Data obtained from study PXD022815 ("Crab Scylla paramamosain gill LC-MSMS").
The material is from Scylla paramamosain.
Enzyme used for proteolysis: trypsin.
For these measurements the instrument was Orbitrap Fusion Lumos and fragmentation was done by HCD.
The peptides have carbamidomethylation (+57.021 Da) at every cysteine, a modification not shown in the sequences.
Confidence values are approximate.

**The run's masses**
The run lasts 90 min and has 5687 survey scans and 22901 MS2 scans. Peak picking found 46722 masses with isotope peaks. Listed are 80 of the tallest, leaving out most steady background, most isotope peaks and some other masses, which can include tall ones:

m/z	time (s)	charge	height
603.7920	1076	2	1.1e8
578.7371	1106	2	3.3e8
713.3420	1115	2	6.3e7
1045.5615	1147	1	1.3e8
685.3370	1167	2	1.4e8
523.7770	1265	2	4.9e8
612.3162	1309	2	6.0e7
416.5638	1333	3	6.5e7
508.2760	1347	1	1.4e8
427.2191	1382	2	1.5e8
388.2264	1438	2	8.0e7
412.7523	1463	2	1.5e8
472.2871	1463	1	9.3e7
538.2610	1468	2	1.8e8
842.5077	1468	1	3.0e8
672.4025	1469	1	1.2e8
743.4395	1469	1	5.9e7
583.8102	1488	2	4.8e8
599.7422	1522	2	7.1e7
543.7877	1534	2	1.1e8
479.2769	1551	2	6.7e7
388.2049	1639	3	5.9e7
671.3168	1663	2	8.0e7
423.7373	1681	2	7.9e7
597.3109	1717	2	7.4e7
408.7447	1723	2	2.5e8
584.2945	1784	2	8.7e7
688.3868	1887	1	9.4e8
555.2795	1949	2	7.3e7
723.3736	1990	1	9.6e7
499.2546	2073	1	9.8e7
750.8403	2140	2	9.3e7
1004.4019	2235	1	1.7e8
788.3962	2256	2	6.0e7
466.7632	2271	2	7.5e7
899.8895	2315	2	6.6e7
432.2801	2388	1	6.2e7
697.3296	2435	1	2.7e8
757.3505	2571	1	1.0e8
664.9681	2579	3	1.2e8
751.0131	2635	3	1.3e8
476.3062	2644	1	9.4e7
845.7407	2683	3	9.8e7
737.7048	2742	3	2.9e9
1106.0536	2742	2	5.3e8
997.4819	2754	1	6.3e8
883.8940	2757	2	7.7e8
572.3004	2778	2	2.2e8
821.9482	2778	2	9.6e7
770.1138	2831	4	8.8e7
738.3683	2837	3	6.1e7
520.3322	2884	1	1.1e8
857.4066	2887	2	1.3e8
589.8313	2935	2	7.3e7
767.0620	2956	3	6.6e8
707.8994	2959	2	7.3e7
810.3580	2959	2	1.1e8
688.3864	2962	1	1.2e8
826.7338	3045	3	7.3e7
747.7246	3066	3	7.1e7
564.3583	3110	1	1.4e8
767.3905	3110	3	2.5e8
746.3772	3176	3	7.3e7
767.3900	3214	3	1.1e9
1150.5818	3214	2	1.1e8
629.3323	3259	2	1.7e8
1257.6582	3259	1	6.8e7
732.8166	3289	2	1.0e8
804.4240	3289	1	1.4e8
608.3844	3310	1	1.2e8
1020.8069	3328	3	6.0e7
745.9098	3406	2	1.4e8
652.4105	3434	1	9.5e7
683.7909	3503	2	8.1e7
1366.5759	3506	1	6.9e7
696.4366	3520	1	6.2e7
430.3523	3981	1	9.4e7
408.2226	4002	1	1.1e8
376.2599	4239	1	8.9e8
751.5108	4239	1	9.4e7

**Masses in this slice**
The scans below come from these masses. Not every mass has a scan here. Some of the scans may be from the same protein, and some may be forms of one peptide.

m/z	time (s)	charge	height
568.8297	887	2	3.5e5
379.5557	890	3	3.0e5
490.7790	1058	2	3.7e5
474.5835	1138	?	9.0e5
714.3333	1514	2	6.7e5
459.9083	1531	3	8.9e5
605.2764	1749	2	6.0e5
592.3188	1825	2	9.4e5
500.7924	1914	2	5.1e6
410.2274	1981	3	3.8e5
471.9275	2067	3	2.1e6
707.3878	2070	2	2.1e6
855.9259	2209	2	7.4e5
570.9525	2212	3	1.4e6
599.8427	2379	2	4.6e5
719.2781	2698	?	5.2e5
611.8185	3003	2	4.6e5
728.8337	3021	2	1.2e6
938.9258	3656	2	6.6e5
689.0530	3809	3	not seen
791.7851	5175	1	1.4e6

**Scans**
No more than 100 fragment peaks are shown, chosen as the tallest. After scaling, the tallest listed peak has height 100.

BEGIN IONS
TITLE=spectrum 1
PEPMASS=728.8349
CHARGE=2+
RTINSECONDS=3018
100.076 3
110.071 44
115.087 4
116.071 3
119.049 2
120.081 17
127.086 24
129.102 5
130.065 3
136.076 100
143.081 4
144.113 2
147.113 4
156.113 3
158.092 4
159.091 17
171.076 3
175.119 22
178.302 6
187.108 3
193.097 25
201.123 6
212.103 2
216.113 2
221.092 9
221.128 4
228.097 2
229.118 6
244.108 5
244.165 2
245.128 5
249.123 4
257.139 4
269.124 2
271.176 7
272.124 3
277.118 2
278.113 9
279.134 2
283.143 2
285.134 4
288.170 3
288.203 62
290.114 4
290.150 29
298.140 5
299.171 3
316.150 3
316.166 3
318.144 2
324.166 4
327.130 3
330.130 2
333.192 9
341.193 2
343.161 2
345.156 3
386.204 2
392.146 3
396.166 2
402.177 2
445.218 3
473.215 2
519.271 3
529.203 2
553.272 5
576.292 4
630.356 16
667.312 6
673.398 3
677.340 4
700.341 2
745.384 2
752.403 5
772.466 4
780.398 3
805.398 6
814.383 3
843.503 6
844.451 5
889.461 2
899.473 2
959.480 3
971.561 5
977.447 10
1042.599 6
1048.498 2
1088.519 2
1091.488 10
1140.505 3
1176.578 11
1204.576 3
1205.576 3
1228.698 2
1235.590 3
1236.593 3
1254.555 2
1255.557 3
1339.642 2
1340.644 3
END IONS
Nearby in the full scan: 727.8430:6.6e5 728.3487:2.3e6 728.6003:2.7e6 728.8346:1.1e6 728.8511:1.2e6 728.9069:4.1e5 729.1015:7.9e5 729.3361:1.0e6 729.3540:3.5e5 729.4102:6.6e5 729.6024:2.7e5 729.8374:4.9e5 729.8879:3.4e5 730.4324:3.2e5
Top candidate: GYSTGWGATGWWK, highly likely, 95%
Peak annotations:
ion	m/z
y1	147.11
y2	333.19
y3	519.27
y4	576.29
y5	677.34
y7	805.40
y9	1048.50
b2	221.09
y1-H2O	129.10
y2-NH3	316.17
b3-H2O	290.11
a2	193.10
internal TGW	345.16
internal TGWG	402.18
imm. Y	136.08
imm. W	159.09

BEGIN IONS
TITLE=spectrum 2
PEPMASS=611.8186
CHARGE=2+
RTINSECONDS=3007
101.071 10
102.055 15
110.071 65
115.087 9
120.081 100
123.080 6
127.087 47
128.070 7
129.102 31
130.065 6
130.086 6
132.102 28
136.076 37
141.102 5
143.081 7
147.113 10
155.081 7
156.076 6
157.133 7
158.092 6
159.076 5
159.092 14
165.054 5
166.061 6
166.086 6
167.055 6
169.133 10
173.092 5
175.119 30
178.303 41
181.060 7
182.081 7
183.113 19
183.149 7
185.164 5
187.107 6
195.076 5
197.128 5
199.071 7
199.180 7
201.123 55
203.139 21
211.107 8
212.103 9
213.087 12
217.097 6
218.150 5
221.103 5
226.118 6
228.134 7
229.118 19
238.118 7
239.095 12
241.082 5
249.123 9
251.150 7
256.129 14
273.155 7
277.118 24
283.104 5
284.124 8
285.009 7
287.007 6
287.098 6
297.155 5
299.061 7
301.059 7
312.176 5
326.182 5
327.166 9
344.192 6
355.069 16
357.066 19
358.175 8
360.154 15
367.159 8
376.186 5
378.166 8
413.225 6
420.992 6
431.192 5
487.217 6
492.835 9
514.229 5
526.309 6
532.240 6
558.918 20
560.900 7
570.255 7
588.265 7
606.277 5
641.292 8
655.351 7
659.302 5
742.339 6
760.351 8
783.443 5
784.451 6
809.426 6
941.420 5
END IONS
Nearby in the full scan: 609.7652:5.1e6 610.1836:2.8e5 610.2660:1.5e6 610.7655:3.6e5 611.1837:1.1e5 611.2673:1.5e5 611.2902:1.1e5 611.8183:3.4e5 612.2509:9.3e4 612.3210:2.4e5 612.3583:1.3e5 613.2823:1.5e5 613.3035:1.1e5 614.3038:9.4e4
Top candidate: no confident match

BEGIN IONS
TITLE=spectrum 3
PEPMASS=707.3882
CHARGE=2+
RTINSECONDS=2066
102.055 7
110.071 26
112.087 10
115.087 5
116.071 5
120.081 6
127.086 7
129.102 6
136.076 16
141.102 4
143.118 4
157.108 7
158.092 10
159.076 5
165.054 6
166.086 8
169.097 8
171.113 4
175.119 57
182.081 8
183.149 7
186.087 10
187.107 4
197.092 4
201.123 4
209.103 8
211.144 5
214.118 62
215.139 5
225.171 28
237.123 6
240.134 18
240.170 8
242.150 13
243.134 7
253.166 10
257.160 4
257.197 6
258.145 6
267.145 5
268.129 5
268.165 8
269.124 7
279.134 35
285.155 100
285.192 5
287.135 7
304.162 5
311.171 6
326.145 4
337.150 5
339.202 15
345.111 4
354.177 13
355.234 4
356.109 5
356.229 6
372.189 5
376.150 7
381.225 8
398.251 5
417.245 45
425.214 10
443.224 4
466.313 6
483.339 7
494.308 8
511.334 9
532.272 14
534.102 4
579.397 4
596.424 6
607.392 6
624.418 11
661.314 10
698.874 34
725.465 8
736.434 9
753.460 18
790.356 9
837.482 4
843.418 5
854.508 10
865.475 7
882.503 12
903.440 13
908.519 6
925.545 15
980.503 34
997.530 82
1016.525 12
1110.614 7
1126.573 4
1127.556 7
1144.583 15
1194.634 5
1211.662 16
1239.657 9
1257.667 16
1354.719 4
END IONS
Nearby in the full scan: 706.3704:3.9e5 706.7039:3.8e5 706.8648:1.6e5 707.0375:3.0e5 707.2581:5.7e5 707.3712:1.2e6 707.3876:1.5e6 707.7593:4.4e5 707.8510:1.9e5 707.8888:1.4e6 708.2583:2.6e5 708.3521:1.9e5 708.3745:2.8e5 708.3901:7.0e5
Top candidate: RIQLLEEDLER, almost certain, 99%
Peak annotations:
ion	m/z
y1	175.12
y2	304.16
y3	417.25
y4	532.27
y5	661.31
y6	790.36
y7	903.44
y8	1016.53
y9	1144.58
y10	1257.67
b3	398.25
b4	511.33
b5	624.42
b6	753.46
b7	882.50
b8	997.53
b9	1110.61
b10	1239.66
y1-H2O	157.11
y1-NH3	158.09
y2-NH3	287.14
y9-H2O	1126.57
y9-NH3	1127.56
b2-NH3	253.17
b3-NH3	381.23
b4-NH3	494.31
b5-NH3	607.39
b6-NH3	736.43
b7-NH3	865.48
b8-NH3	980.50
a4	483.34
a5	596.42
a6	725.47
a7	854.51
a10	1211.66
prec-NH3++	698.87
internal LE-CO	215.14
internal IQ	242.15
internal LE	243.13
internal IQL	355.23
imm. E	102.06
imm. R-NH3	112.09

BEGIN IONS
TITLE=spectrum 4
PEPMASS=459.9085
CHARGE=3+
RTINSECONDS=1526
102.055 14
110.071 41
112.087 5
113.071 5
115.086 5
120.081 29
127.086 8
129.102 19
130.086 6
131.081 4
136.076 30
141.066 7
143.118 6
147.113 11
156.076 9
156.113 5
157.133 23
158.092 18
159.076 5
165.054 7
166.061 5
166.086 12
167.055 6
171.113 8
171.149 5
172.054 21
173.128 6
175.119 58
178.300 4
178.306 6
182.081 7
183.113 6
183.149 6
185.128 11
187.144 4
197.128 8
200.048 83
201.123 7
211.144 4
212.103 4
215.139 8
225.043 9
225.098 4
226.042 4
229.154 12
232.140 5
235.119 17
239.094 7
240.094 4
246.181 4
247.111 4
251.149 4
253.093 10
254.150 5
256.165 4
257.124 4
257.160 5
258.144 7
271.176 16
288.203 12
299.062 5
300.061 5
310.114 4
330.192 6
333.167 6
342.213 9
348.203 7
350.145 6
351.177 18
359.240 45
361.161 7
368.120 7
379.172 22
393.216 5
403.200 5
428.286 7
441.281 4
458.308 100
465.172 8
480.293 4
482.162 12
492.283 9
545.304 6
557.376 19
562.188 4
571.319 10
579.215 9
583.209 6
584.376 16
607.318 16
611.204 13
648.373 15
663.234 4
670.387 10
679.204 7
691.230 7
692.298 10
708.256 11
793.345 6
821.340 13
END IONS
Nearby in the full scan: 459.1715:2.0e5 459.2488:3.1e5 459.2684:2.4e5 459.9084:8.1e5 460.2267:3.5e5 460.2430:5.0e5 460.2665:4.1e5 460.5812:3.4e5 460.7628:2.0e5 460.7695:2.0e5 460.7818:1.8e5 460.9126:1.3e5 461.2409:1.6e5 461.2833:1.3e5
Top candidate: LPHDDNEVVALR, almost certain, 99%
Peak annotations:
ion	m/z
y1	175.12
y2	288.20
y3	359.24
y4	458.31
y5	557.38
b2	211.14
b3	348.20
b6	692.30
b7	821.34
y1-NH3	158.09
y2-NH3	271.18
y3-NH3	342.21
y4-NH3	441.28
b3-H2O	330.19
a2	183.15
a7	793.35
internal PHD	350.15
internal HDD	368.12
internal PHDD	465.17
internal HDDN	482.16
internal PHDDN	579.22
internal PHDDNE	708.26
imm. E	102.06
imm. H	110.07
imm. R-NH3	112.09

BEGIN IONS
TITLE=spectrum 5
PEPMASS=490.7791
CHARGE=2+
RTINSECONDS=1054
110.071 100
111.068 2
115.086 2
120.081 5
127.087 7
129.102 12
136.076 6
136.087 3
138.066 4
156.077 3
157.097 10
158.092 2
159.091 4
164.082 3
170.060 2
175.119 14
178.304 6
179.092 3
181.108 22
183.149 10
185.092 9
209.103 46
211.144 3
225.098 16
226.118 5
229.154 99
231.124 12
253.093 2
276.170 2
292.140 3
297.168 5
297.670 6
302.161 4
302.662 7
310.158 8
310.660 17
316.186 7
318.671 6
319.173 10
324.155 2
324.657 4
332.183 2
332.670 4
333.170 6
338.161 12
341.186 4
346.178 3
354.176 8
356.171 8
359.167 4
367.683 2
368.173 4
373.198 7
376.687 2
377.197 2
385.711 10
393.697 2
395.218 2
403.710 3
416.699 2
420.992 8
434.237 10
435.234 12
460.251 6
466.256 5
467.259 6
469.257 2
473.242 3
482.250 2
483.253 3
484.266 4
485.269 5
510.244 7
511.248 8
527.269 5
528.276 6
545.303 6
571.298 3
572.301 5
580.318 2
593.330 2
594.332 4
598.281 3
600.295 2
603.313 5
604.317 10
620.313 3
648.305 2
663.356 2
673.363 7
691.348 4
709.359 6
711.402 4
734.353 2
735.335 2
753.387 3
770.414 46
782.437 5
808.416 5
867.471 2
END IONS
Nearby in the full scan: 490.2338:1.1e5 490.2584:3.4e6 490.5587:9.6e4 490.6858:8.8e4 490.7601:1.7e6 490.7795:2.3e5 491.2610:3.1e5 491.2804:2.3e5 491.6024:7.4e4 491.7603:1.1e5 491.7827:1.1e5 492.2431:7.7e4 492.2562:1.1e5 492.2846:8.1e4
Top candidate: LPPQQIER, almost certain, 98%
Peak annotations:
ion	m/z
y1	175.12
y4	545.30
y5	673.36
y6	770.41
y6++	385.71
y7	867.47
y7++	434.24
b2	211.14
y1-NH3	158.09
y4-NH3	528.28
y6-NH3	753.39
y6-NH3++	377.20
a2	183.15

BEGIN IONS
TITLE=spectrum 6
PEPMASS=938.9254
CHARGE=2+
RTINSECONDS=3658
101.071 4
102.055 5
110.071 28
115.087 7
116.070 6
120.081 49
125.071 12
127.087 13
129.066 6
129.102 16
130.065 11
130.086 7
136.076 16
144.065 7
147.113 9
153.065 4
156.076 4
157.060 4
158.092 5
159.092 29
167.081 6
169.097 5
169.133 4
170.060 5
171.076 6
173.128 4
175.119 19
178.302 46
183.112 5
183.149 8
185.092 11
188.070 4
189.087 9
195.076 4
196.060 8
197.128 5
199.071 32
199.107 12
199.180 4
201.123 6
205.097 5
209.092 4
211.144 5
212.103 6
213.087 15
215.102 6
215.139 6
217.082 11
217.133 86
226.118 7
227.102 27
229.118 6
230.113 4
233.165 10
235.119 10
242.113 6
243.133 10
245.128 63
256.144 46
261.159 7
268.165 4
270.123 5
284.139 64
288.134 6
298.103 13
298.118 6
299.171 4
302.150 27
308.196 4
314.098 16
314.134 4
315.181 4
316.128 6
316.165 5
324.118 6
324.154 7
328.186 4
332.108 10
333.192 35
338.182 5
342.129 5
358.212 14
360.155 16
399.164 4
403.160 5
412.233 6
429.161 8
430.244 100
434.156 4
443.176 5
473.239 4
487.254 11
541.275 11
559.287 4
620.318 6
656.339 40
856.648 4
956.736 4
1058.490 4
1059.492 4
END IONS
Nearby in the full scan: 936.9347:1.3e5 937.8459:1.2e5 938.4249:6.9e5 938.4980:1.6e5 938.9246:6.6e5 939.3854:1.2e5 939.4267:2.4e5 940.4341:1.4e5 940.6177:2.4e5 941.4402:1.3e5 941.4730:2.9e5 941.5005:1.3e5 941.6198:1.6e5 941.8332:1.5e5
Top candidate: DTDPFLEWTDPEPWK via the M+1 peak, almost certain, 99%
Peak annotations:
ion	m/z
y1	147.11
y2	333.19
y3	430.24
y4	559.29
y5	656.34
y8	1058.49
b2	217.08
b3	332.11
b4	429.16
y1-H2O	129.10
y1-NH3	130.09
y2-H2O	315.18
y2-NH3	316.17
y3-H2O	412.23
y4-H2O	541.28
b2-H2O	199.07
b3-H2O	314.10
a2	189.09
internal TDP	314.13
internal DPE-H2O	324.12
internal PEP	324.15
internal DPE	342.13
internal PFL	358.21
internal DPF	360.16
internal WTD	403.16
internal TDPE	443.18
internal DPFL	473.24
internal PFLE	487.25
imm. E	102.06
imm. F	120.08
imm. W	159.09
y8 isotope	1059.49

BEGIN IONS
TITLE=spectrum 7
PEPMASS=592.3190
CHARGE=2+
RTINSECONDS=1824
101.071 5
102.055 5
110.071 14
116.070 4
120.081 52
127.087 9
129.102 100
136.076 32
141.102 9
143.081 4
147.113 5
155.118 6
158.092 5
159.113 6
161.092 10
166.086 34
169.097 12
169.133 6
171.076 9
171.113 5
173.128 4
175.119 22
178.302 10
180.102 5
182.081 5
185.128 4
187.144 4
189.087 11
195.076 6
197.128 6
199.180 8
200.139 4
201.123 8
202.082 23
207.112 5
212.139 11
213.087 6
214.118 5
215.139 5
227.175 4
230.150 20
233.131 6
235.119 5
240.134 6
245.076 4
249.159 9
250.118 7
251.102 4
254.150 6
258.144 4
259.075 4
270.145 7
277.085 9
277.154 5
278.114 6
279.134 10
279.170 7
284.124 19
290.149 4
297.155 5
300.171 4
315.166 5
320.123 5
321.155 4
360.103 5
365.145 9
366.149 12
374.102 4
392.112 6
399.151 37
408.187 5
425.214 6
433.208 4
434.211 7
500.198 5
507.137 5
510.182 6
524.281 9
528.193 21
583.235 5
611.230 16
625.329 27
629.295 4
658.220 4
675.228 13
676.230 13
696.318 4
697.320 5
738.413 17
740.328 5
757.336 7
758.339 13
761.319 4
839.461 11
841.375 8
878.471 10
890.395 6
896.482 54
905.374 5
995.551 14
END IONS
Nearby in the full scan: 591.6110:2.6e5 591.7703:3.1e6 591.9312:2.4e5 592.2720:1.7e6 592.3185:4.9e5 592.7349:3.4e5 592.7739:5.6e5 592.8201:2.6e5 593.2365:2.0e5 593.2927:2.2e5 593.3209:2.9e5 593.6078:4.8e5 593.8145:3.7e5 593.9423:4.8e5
Top candidate: TSVGTITVSYR, almost certain, 99%
Peak annotations:
ion	m/z
y1	175.12
y3	425.21
y4	524.28
y5	625.33
y6	738.41
y7	839.46
y8	896.48
y9	995.55
b2	189.09
y1-NH3	158.09
y2-NH3	321.16
y3-NH3	408.19
y8-H2O	878.47
b2-H2O	171.08
b3-H2O	270.15
a2	161.09
internal VGT-H2O	240.13
internal VGT	258.14
imm. Y	136.08

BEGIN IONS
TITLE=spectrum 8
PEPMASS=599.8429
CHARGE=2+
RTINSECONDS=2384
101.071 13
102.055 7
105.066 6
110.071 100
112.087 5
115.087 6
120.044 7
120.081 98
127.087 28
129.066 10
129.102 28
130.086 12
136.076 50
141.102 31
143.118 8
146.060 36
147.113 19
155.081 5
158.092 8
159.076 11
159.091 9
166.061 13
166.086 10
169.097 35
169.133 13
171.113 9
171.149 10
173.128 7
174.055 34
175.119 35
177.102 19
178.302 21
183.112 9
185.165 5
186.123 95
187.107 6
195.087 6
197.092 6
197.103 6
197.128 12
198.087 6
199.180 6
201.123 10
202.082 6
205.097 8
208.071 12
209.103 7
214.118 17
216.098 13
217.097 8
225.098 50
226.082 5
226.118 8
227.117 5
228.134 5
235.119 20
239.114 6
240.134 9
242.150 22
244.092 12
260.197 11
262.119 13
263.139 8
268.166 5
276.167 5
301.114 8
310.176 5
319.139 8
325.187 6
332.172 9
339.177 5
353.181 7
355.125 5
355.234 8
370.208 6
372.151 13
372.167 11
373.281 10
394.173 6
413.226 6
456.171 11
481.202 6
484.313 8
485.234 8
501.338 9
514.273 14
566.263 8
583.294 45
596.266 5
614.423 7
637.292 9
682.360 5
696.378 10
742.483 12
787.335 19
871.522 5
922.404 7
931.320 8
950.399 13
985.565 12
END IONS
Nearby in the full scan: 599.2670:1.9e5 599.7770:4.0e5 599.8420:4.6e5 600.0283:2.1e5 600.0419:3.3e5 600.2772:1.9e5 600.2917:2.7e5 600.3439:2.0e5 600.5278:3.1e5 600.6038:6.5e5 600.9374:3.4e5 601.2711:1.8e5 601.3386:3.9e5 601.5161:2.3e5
Top candidate: NVNEGALQLLK, almost certain, 99%
Peak annotations:
ion	m/z
y1	147.11
y2	260.20
y3	373.28
y4	501.34
y5	614.42
y7	742.48
y8	871.52
y9	985.57
b2	214.12
y1-H2O	129.10
y1-NH3	130.09
y4-NH3	484.31
b2-NH3	197.09
a2	186.12
imm. Q	101.07
imm. E	102.06

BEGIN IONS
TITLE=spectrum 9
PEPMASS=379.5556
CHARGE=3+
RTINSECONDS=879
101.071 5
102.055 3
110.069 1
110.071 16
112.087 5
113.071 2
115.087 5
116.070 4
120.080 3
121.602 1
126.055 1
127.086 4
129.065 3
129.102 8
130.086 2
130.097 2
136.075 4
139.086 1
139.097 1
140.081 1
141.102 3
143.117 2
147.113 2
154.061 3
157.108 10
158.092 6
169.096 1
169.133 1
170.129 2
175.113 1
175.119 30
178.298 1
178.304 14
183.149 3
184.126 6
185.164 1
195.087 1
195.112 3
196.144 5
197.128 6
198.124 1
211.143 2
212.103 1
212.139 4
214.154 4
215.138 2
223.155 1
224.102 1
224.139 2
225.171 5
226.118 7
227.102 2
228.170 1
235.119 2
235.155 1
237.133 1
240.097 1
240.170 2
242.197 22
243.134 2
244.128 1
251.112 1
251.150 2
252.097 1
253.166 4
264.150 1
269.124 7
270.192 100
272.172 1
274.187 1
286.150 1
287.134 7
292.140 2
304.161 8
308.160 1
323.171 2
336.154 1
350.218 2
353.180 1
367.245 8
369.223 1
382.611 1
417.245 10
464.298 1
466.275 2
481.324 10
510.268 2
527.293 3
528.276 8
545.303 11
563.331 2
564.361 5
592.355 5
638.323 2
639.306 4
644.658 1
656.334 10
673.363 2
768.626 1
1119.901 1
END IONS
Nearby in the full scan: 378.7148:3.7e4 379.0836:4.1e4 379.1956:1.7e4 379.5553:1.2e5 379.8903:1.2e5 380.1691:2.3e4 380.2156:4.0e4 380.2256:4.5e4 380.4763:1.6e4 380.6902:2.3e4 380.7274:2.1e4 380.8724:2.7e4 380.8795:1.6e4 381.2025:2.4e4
Against scan 5, this peptide measures about 156.10 Da heavier. Shared peaks include scan 5's y1, y4 and y5. Shifted by that mass: scan 5's b2 to 367.25 (b3 here).
Top candidate: RLPPQQIER, almost certain, 99%
Peak annotations:
ion	m/z
y1	175.12
y2	304.16
y3	417.25
y4	545.30
y5	673.36
b2	270.19
b3	367.25
b3++	184.13
b4	464.30
b5	592.36
y1-H2O	157.11
y1-NH3	158.09
y2-H2O	286.15
y2-NH3	287.13
y4-H2O	527.29
y4-NH3	528.28
y4-H2O++	264.15
y5-NH3	656.33
b2-NH3	253.17
b2-NH3++	127.09
b3-NH3	350.22
b4-NH3++	224.14
a2	242.20
a5	564.36
internal LP-CO	183.15
internal PP	195.11
internal PQ-CO	198.12
internal LP	211.14
internal IE-CO	215.14
internal PQ	226.12
internal IE	243.13
internal PPQ	323.17
imm. Q	101.07
imm. E	102.06
imm. R-NH3	112.09

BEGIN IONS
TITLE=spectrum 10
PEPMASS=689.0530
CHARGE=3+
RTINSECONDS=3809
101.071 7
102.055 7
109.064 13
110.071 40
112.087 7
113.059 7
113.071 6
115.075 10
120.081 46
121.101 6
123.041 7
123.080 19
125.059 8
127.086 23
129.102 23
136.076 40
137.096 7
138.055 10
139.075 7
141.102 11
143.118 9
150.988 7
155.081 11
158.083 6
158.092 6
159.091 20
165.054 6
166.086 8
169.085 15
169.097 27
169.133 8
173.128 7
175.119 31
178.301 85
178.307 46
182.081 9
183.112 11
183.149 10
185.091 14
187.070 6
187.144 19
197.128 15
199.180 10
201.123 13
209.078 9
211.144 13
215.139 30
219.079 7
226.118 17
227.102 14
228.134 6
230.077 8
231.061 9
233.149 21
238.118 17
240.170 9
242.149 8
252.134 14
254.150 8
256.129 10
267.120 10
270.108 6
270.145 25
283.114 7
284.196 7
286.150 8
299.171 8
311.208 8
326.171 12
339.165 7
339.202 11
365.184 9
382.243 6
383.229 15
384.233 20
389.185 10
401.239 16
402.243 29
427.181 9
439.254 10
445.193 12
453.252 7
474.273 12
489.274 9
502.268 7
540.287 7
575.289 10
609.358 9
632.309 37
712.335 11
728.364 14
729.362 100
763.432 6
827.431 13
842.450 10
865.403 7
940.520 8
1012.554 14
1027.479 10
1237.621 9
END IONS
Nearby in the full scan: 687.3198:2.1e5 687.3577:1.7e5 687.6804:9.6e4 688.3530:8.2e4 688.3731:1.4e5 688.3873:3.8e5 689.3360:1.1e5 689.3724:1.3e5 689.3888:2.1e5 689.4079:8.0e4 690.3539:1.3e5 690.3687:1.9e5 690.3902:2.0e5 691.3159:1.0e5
Top candidate: AM(ox)LGLPEVLLGLLPGGGGTQR, almost certain, 99%
Peak annotations:
ion	m/z
y1	175.12
y6	575.29
y7	632.31
y8	729.36
y8++	365.18
y9	842.45
y11	1012.55
b2	219.08
b4	389.19
b5	502.27
b7	728.36
b8	827.43
b9	940.52
y1-NH3	158.09
y2-NH3	286.15
y8-NH3	712.34
b2-CH4SO	155.08
b8-CH4SO	763.43
a5	474.27
internal LGL	284.20
internal PEV	326.17
internal LPEV	439.25
internal PEVLLG	609.36
imm. Q	101.07
imm. E	102.06
imm. R-NH3	112.09

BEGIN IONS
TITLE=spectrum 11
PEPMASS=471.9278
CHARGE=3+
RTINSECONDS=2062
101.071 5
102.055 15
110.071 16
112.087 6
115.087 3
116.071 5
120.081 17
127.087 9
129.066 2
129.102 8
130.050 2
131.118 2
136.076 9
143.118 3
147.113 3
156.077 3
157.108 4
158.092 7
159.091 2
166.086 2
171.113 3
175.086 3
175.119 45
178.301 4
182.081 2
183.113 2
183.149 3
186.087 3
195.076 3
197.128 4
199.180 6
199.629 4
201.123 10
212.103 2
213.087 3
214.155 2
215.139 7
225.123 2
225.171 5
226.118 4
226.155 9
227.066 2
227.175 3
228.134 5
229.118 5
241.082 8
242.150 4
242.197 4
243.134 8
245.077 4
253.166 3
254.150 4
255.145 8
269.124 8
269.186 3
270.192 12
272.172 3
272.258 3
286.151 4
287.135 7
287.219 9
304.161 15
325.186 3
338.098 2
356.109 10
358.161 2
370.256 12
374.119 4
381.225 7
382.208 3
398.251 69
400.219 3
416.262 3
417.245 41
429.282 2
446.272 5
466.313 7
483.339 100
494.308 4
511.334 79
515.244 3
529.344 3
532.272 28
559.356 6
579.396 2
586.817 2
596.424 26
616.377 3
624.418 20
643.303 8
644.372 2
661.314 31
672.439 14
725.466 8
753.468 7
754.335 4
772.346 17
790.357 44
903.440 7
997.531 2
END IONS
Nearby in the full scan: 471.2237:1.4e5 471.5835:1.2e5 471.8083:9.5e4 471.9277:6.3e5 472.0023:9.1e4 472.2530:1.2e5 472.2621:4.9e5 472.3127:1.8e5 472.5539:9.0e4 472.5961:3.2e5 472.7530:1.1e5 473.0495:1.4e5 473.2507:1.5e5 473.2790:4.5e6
Same neutral mass as scan 3, in a different charge state and at about the same time. The peaks in common include scan 3's b8, y1, y2, y3, y4, y5, y6 and y7.
Top candidate: RIQLLEEDLER, almost certain, 99%
Peak annotations:
ion	m/z
y1	175.12
y2	304.16
y3	417.25
y4	532.27
y5	661.31
y6	790.36
y7	903.44
b2	270.19
b3	398.25
b3++	199.63
b4	511.33
b5	624.42
b6	753.47
b8	997.53
y1-H2O	157.11
y1-NH3	158.09
y2-H2O	286.15
y2-NH3	287.14
y3-NH3	400.22
y4-NH3	515.24
y5-H2O	643.30
y6-H2O	772.35
b2-NH3	253.17
b2-NH3++	127.09
b3-NH3	381.23
b4-NH3	494.31
a2	242.20
a3	370.26
a4	483.34
a5	596.42
a6	725.47
internal LL-CO	199.18
internal DL-CO	201.12
internal IQ-CO	214.16
internal LE-CO	215.14
internal LE-H2O	225.12
internal ED-H2O	227.07
internal LL	227.18
internal DL	229.12
internal IQ	242.15
internal LE	243.13
internal ED	245.08
internal EED-H2O	356.11
internal EDL	358.16
internal EED	374.12
imm. Q	101.07
imm. E	102.06
imm. R-NH3	112.09

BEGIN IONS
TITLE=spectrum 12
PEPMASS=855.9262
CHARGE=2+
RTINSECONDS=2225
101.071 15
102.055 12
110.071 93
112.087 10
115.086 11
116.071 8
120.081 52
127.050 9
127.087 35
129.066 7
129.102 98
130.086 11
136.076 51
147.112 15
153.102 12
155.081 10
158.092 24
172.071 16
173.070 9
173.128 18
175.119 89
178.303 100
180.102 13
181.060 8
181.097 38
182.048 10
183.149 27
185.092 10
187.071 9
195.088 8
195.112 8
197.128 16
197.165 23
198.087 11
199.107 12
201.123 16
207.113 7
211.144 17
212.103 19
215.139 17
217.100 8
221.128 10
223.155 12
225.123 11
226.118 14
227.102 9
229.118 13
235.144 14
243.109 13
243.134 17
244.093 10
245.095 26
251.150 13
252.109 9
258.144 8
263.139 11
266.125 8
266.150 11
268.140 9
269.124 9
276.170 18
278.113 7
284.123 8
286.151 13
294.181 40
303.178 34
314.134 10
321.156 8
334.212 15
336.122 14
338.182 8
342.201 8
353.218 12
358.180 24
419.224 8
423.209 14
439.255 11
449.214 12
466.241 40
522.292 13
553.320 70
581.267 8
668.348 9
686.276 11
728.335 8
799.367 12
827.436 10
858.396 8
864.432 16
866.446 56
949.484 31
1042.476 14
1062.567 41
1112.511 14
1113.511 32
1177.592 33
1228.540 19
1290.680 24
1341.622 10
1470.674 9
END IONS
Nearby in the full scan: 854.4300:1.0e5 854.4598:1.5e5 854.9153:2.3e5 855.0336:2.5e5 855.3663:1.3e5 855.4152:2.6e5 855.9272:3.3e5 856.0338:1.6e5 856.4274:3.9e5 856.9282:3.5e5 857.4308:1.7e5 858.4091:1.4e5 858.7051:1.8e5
Top candidate: KLELDANQAFDQYR, almost certain, 99%
Peak annotations:
ion	m/z
y1	175.12
y2	338.18
y3	466.24
y4	581.27
y5	728.34
y6	799.37
y9	1112.51
y1-NH3	158.09
y2-NH3	321.16
y3-NH3	449.21
b3-H2O	353.22
imm. Q	101.07
imm. E	102.06
imm. R-NH3	112.09
imm. F	120.08
imm. Y	136.08

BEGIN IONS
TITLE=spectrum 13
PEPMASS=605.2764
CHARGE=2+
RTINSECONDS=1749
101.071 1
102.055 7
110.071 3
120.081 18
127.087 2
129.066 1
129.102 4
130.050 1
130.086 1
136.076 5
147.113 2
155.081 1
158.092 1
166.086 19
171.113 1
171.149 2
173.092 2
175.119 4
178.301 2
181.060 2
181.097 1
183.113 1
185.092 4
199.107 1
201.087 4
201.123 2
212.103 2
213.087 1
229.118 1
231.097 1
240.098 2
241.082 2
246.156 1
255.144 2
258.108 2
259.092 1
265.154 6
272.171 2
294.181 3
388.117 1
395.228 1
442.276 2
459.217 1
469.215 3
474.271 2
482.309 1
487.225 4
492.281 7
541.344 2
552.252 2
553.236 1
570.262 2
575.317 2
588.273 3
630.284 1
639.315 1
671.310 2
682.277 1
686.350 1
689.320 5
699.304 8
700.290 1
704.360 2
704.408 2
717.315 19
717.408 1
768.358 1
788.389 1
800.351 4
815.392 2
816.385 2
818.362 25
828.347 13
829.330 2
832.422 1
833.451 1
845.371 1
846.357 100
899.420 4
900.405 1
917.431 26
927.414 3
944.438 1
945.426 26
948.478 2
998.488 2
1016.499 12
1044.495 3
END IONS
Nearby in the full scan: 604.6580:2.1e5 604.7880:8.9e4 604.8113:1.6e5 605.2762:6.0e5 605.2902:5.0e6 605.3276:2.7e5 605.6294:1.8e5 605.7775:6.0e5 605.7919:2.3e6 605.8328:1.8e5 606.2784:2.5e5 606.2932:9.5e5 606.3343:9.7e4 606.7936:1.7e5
Top candidate: (ac)-AAEQEM(ox)PTFK, highly likely, 90%
Peak annotations:
ion	m/z
y1	147.11
y2	294.18
y3	395.23
y4	492.28
y5	639.32
y6	768.36
b2	185.09
y1-H2O	129.10
y1-NH3	130.09
y4-H2O	474.27
y5-CH4SO	575.32
y6-CH4SO	704.36
y7-CH4SO	832.42
imm. Q	101.07
imm. E	102.06
imm. F	120.08

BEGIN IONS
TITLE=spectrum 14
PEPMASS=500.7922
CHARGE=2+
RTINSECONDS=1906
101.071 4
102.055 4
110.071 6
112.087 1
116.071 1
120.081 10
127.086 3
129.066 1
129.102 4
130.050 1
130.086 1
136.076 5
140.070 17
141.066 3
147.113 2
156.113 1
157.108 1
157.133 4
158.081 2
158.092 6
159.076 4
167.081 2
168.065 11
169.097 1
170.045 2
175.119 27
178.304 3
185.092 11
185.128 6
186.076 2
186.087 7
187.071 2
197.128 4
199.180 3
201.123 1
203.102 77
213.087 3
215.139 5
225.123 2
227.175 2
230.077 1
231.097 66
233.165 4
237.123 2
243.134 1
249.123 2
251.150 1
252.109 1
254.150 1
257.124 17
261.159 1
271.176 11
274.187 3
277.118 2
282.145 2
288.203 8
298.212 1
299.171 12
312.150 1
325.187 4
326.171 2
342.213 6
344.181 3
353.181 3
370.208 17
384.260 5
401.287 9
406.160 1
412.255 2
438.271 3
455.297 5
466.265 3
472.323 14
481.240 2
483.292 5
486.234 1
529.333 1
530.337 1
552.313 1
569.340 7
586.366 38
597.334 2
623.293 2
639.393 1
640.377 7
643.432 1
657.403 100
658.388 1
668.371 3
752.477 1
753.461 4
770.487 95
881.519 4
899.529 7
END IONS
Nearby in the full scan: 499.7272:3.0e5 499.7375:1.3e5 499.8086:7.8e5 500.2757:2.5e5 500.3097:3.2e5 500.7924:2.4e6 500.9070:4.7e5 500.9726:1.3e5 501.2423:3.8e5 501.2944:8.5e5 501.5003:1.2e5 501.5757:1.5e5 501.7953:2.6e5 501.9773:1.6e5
Top candidate: TEIANALIR, almost certain, 99%
Peak annotations:
ion	m/z
y1	175.12
y2	288.20
y3	401.29
y4	472.32
y5	586.37
y6	657.40
y7	770.49
y8	899.53
b2	231.10
b3	344.18
y1-H2O	157.11
y1-NH3	158.09
y2-NH3	271.18
y3-NH3	384.26
y4-NH3	455.30
y5-NH3	569.34
y6-NH3	640.38
y7-NH3	753.46
y8-H2O	881.52
b2-H2O	213.09
b3-H2O	326.17
a2	203.10
internal IA-CO	157.13
internal IA	185.13
internal AN	186.09
internal LI-CO	199.18
internal EI-CO	215.14
internal EI-H2O	225.12
internal LI	227.18
internal EI	243.13
internal ANA	257.12
internal ALI	298.21
internal IAN	299.17
internal IANA	370.21
internal NALI	412.26
imm. E	102.06
imm. R-NH3	112.09

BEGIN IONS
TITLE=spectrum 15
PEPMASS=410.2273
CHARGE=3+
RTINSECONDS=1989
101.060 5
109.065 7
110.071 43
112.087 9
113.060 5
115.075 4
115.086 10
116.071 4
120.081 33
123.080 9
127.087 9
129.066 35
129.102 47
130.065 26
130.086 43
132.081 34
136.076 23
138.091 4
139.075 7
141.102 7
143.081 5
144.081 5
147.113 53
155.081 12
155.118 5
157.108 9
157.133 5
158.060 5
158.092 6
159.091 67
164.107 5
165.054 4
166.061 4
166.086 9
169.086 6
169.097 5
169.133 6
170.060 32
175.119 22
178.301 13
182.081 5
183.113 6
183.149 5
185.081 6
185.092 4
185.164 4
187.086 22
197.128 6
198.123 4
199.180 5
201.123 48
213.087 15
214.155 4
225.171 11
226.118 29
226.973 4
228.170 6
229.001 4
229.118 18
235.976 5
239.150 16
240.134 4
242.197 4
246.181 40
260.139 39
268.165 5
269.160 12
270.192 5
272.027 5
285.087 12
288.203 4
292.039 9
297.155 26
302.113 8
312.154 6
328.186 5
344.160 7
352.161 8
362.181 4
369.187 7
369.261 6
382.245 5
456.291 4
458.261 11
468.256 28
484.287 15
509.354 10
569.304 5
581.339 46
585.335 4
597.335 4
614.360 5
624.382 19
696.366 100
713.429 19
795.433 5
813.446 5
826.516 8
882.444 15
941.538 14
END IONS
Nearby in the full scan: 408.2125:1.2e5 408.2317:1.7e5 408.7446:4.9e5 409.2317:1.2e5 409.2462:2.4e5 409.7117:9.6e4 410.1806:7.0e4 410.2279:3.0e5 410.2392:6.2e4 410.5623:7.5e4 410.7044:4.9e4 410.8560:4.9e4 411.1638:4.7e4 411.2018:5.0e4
Top candidate: TWDLVRPDVK, almost certain, 98%
Peak annotations:
ion	m/z
y1	147.11
y2	246.18
y4	458.26
y5	614.36
y6	713.43
y7	826.52
y8	941.54
y1-H2O	129.10
y1-NH3	130.09
y2-H2O	228.17
y5-NH3	597.34
a2	260.14
internal PDV	312.15
internal DLV	328.19
internal RPD	369.19
internal LVR	369.26
internal VRPD	468.26
internal DLVR	484.29
imm. R-NH3	112.09
imm. W	159.09

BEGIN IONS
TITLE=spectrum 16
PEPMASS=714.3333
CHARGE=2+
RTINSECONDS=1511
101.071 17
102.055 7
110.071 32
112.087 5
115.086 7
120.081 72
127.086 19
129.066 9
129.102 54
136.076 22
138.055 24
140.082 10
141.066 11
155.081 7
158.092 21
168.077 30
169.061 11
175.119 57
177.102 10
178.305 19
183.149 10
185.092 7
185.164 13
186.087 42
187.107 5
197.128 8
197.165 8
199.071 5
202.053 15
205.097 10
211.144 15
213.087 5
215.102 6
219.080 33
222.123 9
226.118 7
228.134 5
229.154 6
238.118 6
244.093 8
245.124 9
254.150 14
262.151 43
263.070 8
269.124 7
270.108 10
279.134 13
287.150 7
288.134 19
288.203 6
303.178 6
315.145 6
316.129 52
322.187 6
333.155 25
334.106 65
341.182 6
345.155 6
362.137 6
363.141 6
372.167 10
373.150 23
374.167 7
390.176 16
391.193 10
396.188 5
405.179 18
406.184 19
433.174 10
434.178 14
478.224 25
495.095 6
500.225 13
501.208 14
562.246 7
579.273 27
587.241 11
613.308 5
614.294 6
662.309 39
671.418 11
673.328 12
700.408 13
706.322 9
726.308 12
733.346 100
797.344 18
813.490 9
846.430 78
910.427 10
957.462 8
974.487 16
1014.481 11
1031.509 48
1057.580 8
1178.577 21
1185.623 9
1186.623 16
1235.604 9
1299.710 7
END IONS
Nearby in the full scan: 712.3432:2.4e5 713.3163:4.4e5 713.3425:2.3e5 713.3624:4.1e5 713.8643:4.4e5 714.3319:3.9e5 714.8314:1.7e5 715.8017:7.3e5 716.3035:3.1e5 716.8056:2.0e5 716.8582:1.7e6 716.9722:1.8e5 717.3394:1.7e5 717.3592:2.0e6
Top candidate: QGFGQLAM(ox)TSESR, almost certain, 99%
Peak annotations:
ion	m/z
y1	175.12
y2	262.15
y3	391.19
y4	478.22
y5	579.27
y6	726.31
y7	797.34
y8	910.43
b2	186.09
b3	333.16
b4	390.18
y2-NH3	245.12
y3-NH3	374.17
y5-NH3	562.25
y6-CH4SO	662.31
y7-CH4SO	733.35
y8-CH4SO	846.43
y9-CH4SO	974.49
y10-CH4SO	1031.51
y11-CH4SO	1178.58
y12-CH4SO	1235.60
b2-H2O	168.08
b2-NH3	169.06
b3-H2O	315.15
b3-NH3	316.13
b4-H2O	372.17
b4-NH3	373.15
b5-H2O	500.23
b5-NH3	501.21
b6-H2O	613.31
b6-NH3	614.29
a1	101.07
a2	158.09
imm. E	102.06
imm. R-NH3	112.09
imm. F	120.08

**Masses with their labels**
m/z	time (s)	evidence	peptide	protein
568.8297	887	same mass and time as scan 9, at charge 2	RLPPQQIER	F-actin-capping protein subunit beta (A0AAW0THQ6)
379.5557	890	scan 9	RLPPQQIER	F-actin-capping protein subunit beta (A0AAW0THQ6)
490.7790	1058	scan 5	LPPQQIER	F-actin-capping protein subunit beta (A0AAW0THQ6)
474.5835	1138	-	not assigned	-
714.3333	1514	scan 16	QGFGQLAM(ox)TSESR	Trifunctional enzyme subunit alpha, mitochondrial (A0AAW0SVH0)
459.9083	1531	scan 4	LPHDDNEVVALR	Trifunctional enzyme subunit alpha, mitochondrial (A0AAW0SVH0)
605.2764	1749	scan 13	(ac)-AAEQEM(ox)PTFK	GTP-binding nuclear protein (A0AAW0SWF1)
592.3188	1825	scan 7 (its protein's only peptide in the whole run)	TSVGTITVSYR	Uncharacterized protein (A0AAW0UXI1) (rests on one peptide)
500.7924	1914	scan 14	TEIANALIR	F-actin-capping protein subunit beta (A0AAW0THQ6)
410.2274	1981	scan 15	TWDLVRPDVK	Globin domain-containing protein (A0AAW0U1K1)
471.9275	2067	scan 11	RIQLLEEDLER	Tropomyosin (A0A6C0N3G5)
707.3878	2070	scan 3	RIQLLEEDLER	Tropomyosin (A0A6C0N3G5)
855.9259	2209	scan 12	KLELDANQAFDQYR	F-actin-capping protein subunit beta (A0AAW0THQ6)
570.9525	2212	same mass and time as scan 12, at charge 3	KLELDANQAFDQYR	F-actin-capping protein subunit beta (A0AAW0THQ6)
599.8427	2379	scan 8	NVNEGALQLLK	Trifunctional enzyme subunit alpha, mitochondrial (A0AAW0SVH0)
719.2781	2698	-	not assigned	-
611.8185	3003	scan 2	not assigned	-
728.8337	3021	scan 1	GYSTGWGATGWWK	Farnesoic acid O-methyl transferase domain-containing protein (A0AAW0U204)
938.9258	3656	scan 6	DTDPFLEWTDPEPWK via the M+1 peak	Farnesoic acid O-methyl transferase domain-containing protein (A0AAW0U204)
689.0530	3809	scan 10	AM(ox)LGLPEVLLGLLPGGGGTQR	Trifunctional enzyme subunit alpha, mitochondrial (A0AAW0SVH0)
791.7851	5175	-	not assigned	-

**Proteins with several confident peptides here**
- Scans 1 and 6: 2 peptides of Farnesoic acid O-methyl transferase domain-containing protein (O3P69_006793, A0AAW0U204). These scans cover residues 125-137 and 246-260 of its 280 residues.
- Scans 4, 8, 10 and 16: 4 peptides of Trifunctional enzyme subunit alpha, mitochondrial (O3P69_019337, A0AAW0SVH0). These scans cover residues 163-183, 322-334, 644-654 and 662-673 of its 761 residues.
- Scans 5, 9, 12 and 14: 4 peptides of F-actin-capping protein subunit beta (O3P69_018090, A0AAW0THQ6). These scans cover residues 15-23, 95-108 and 260-268 of its 279 residues.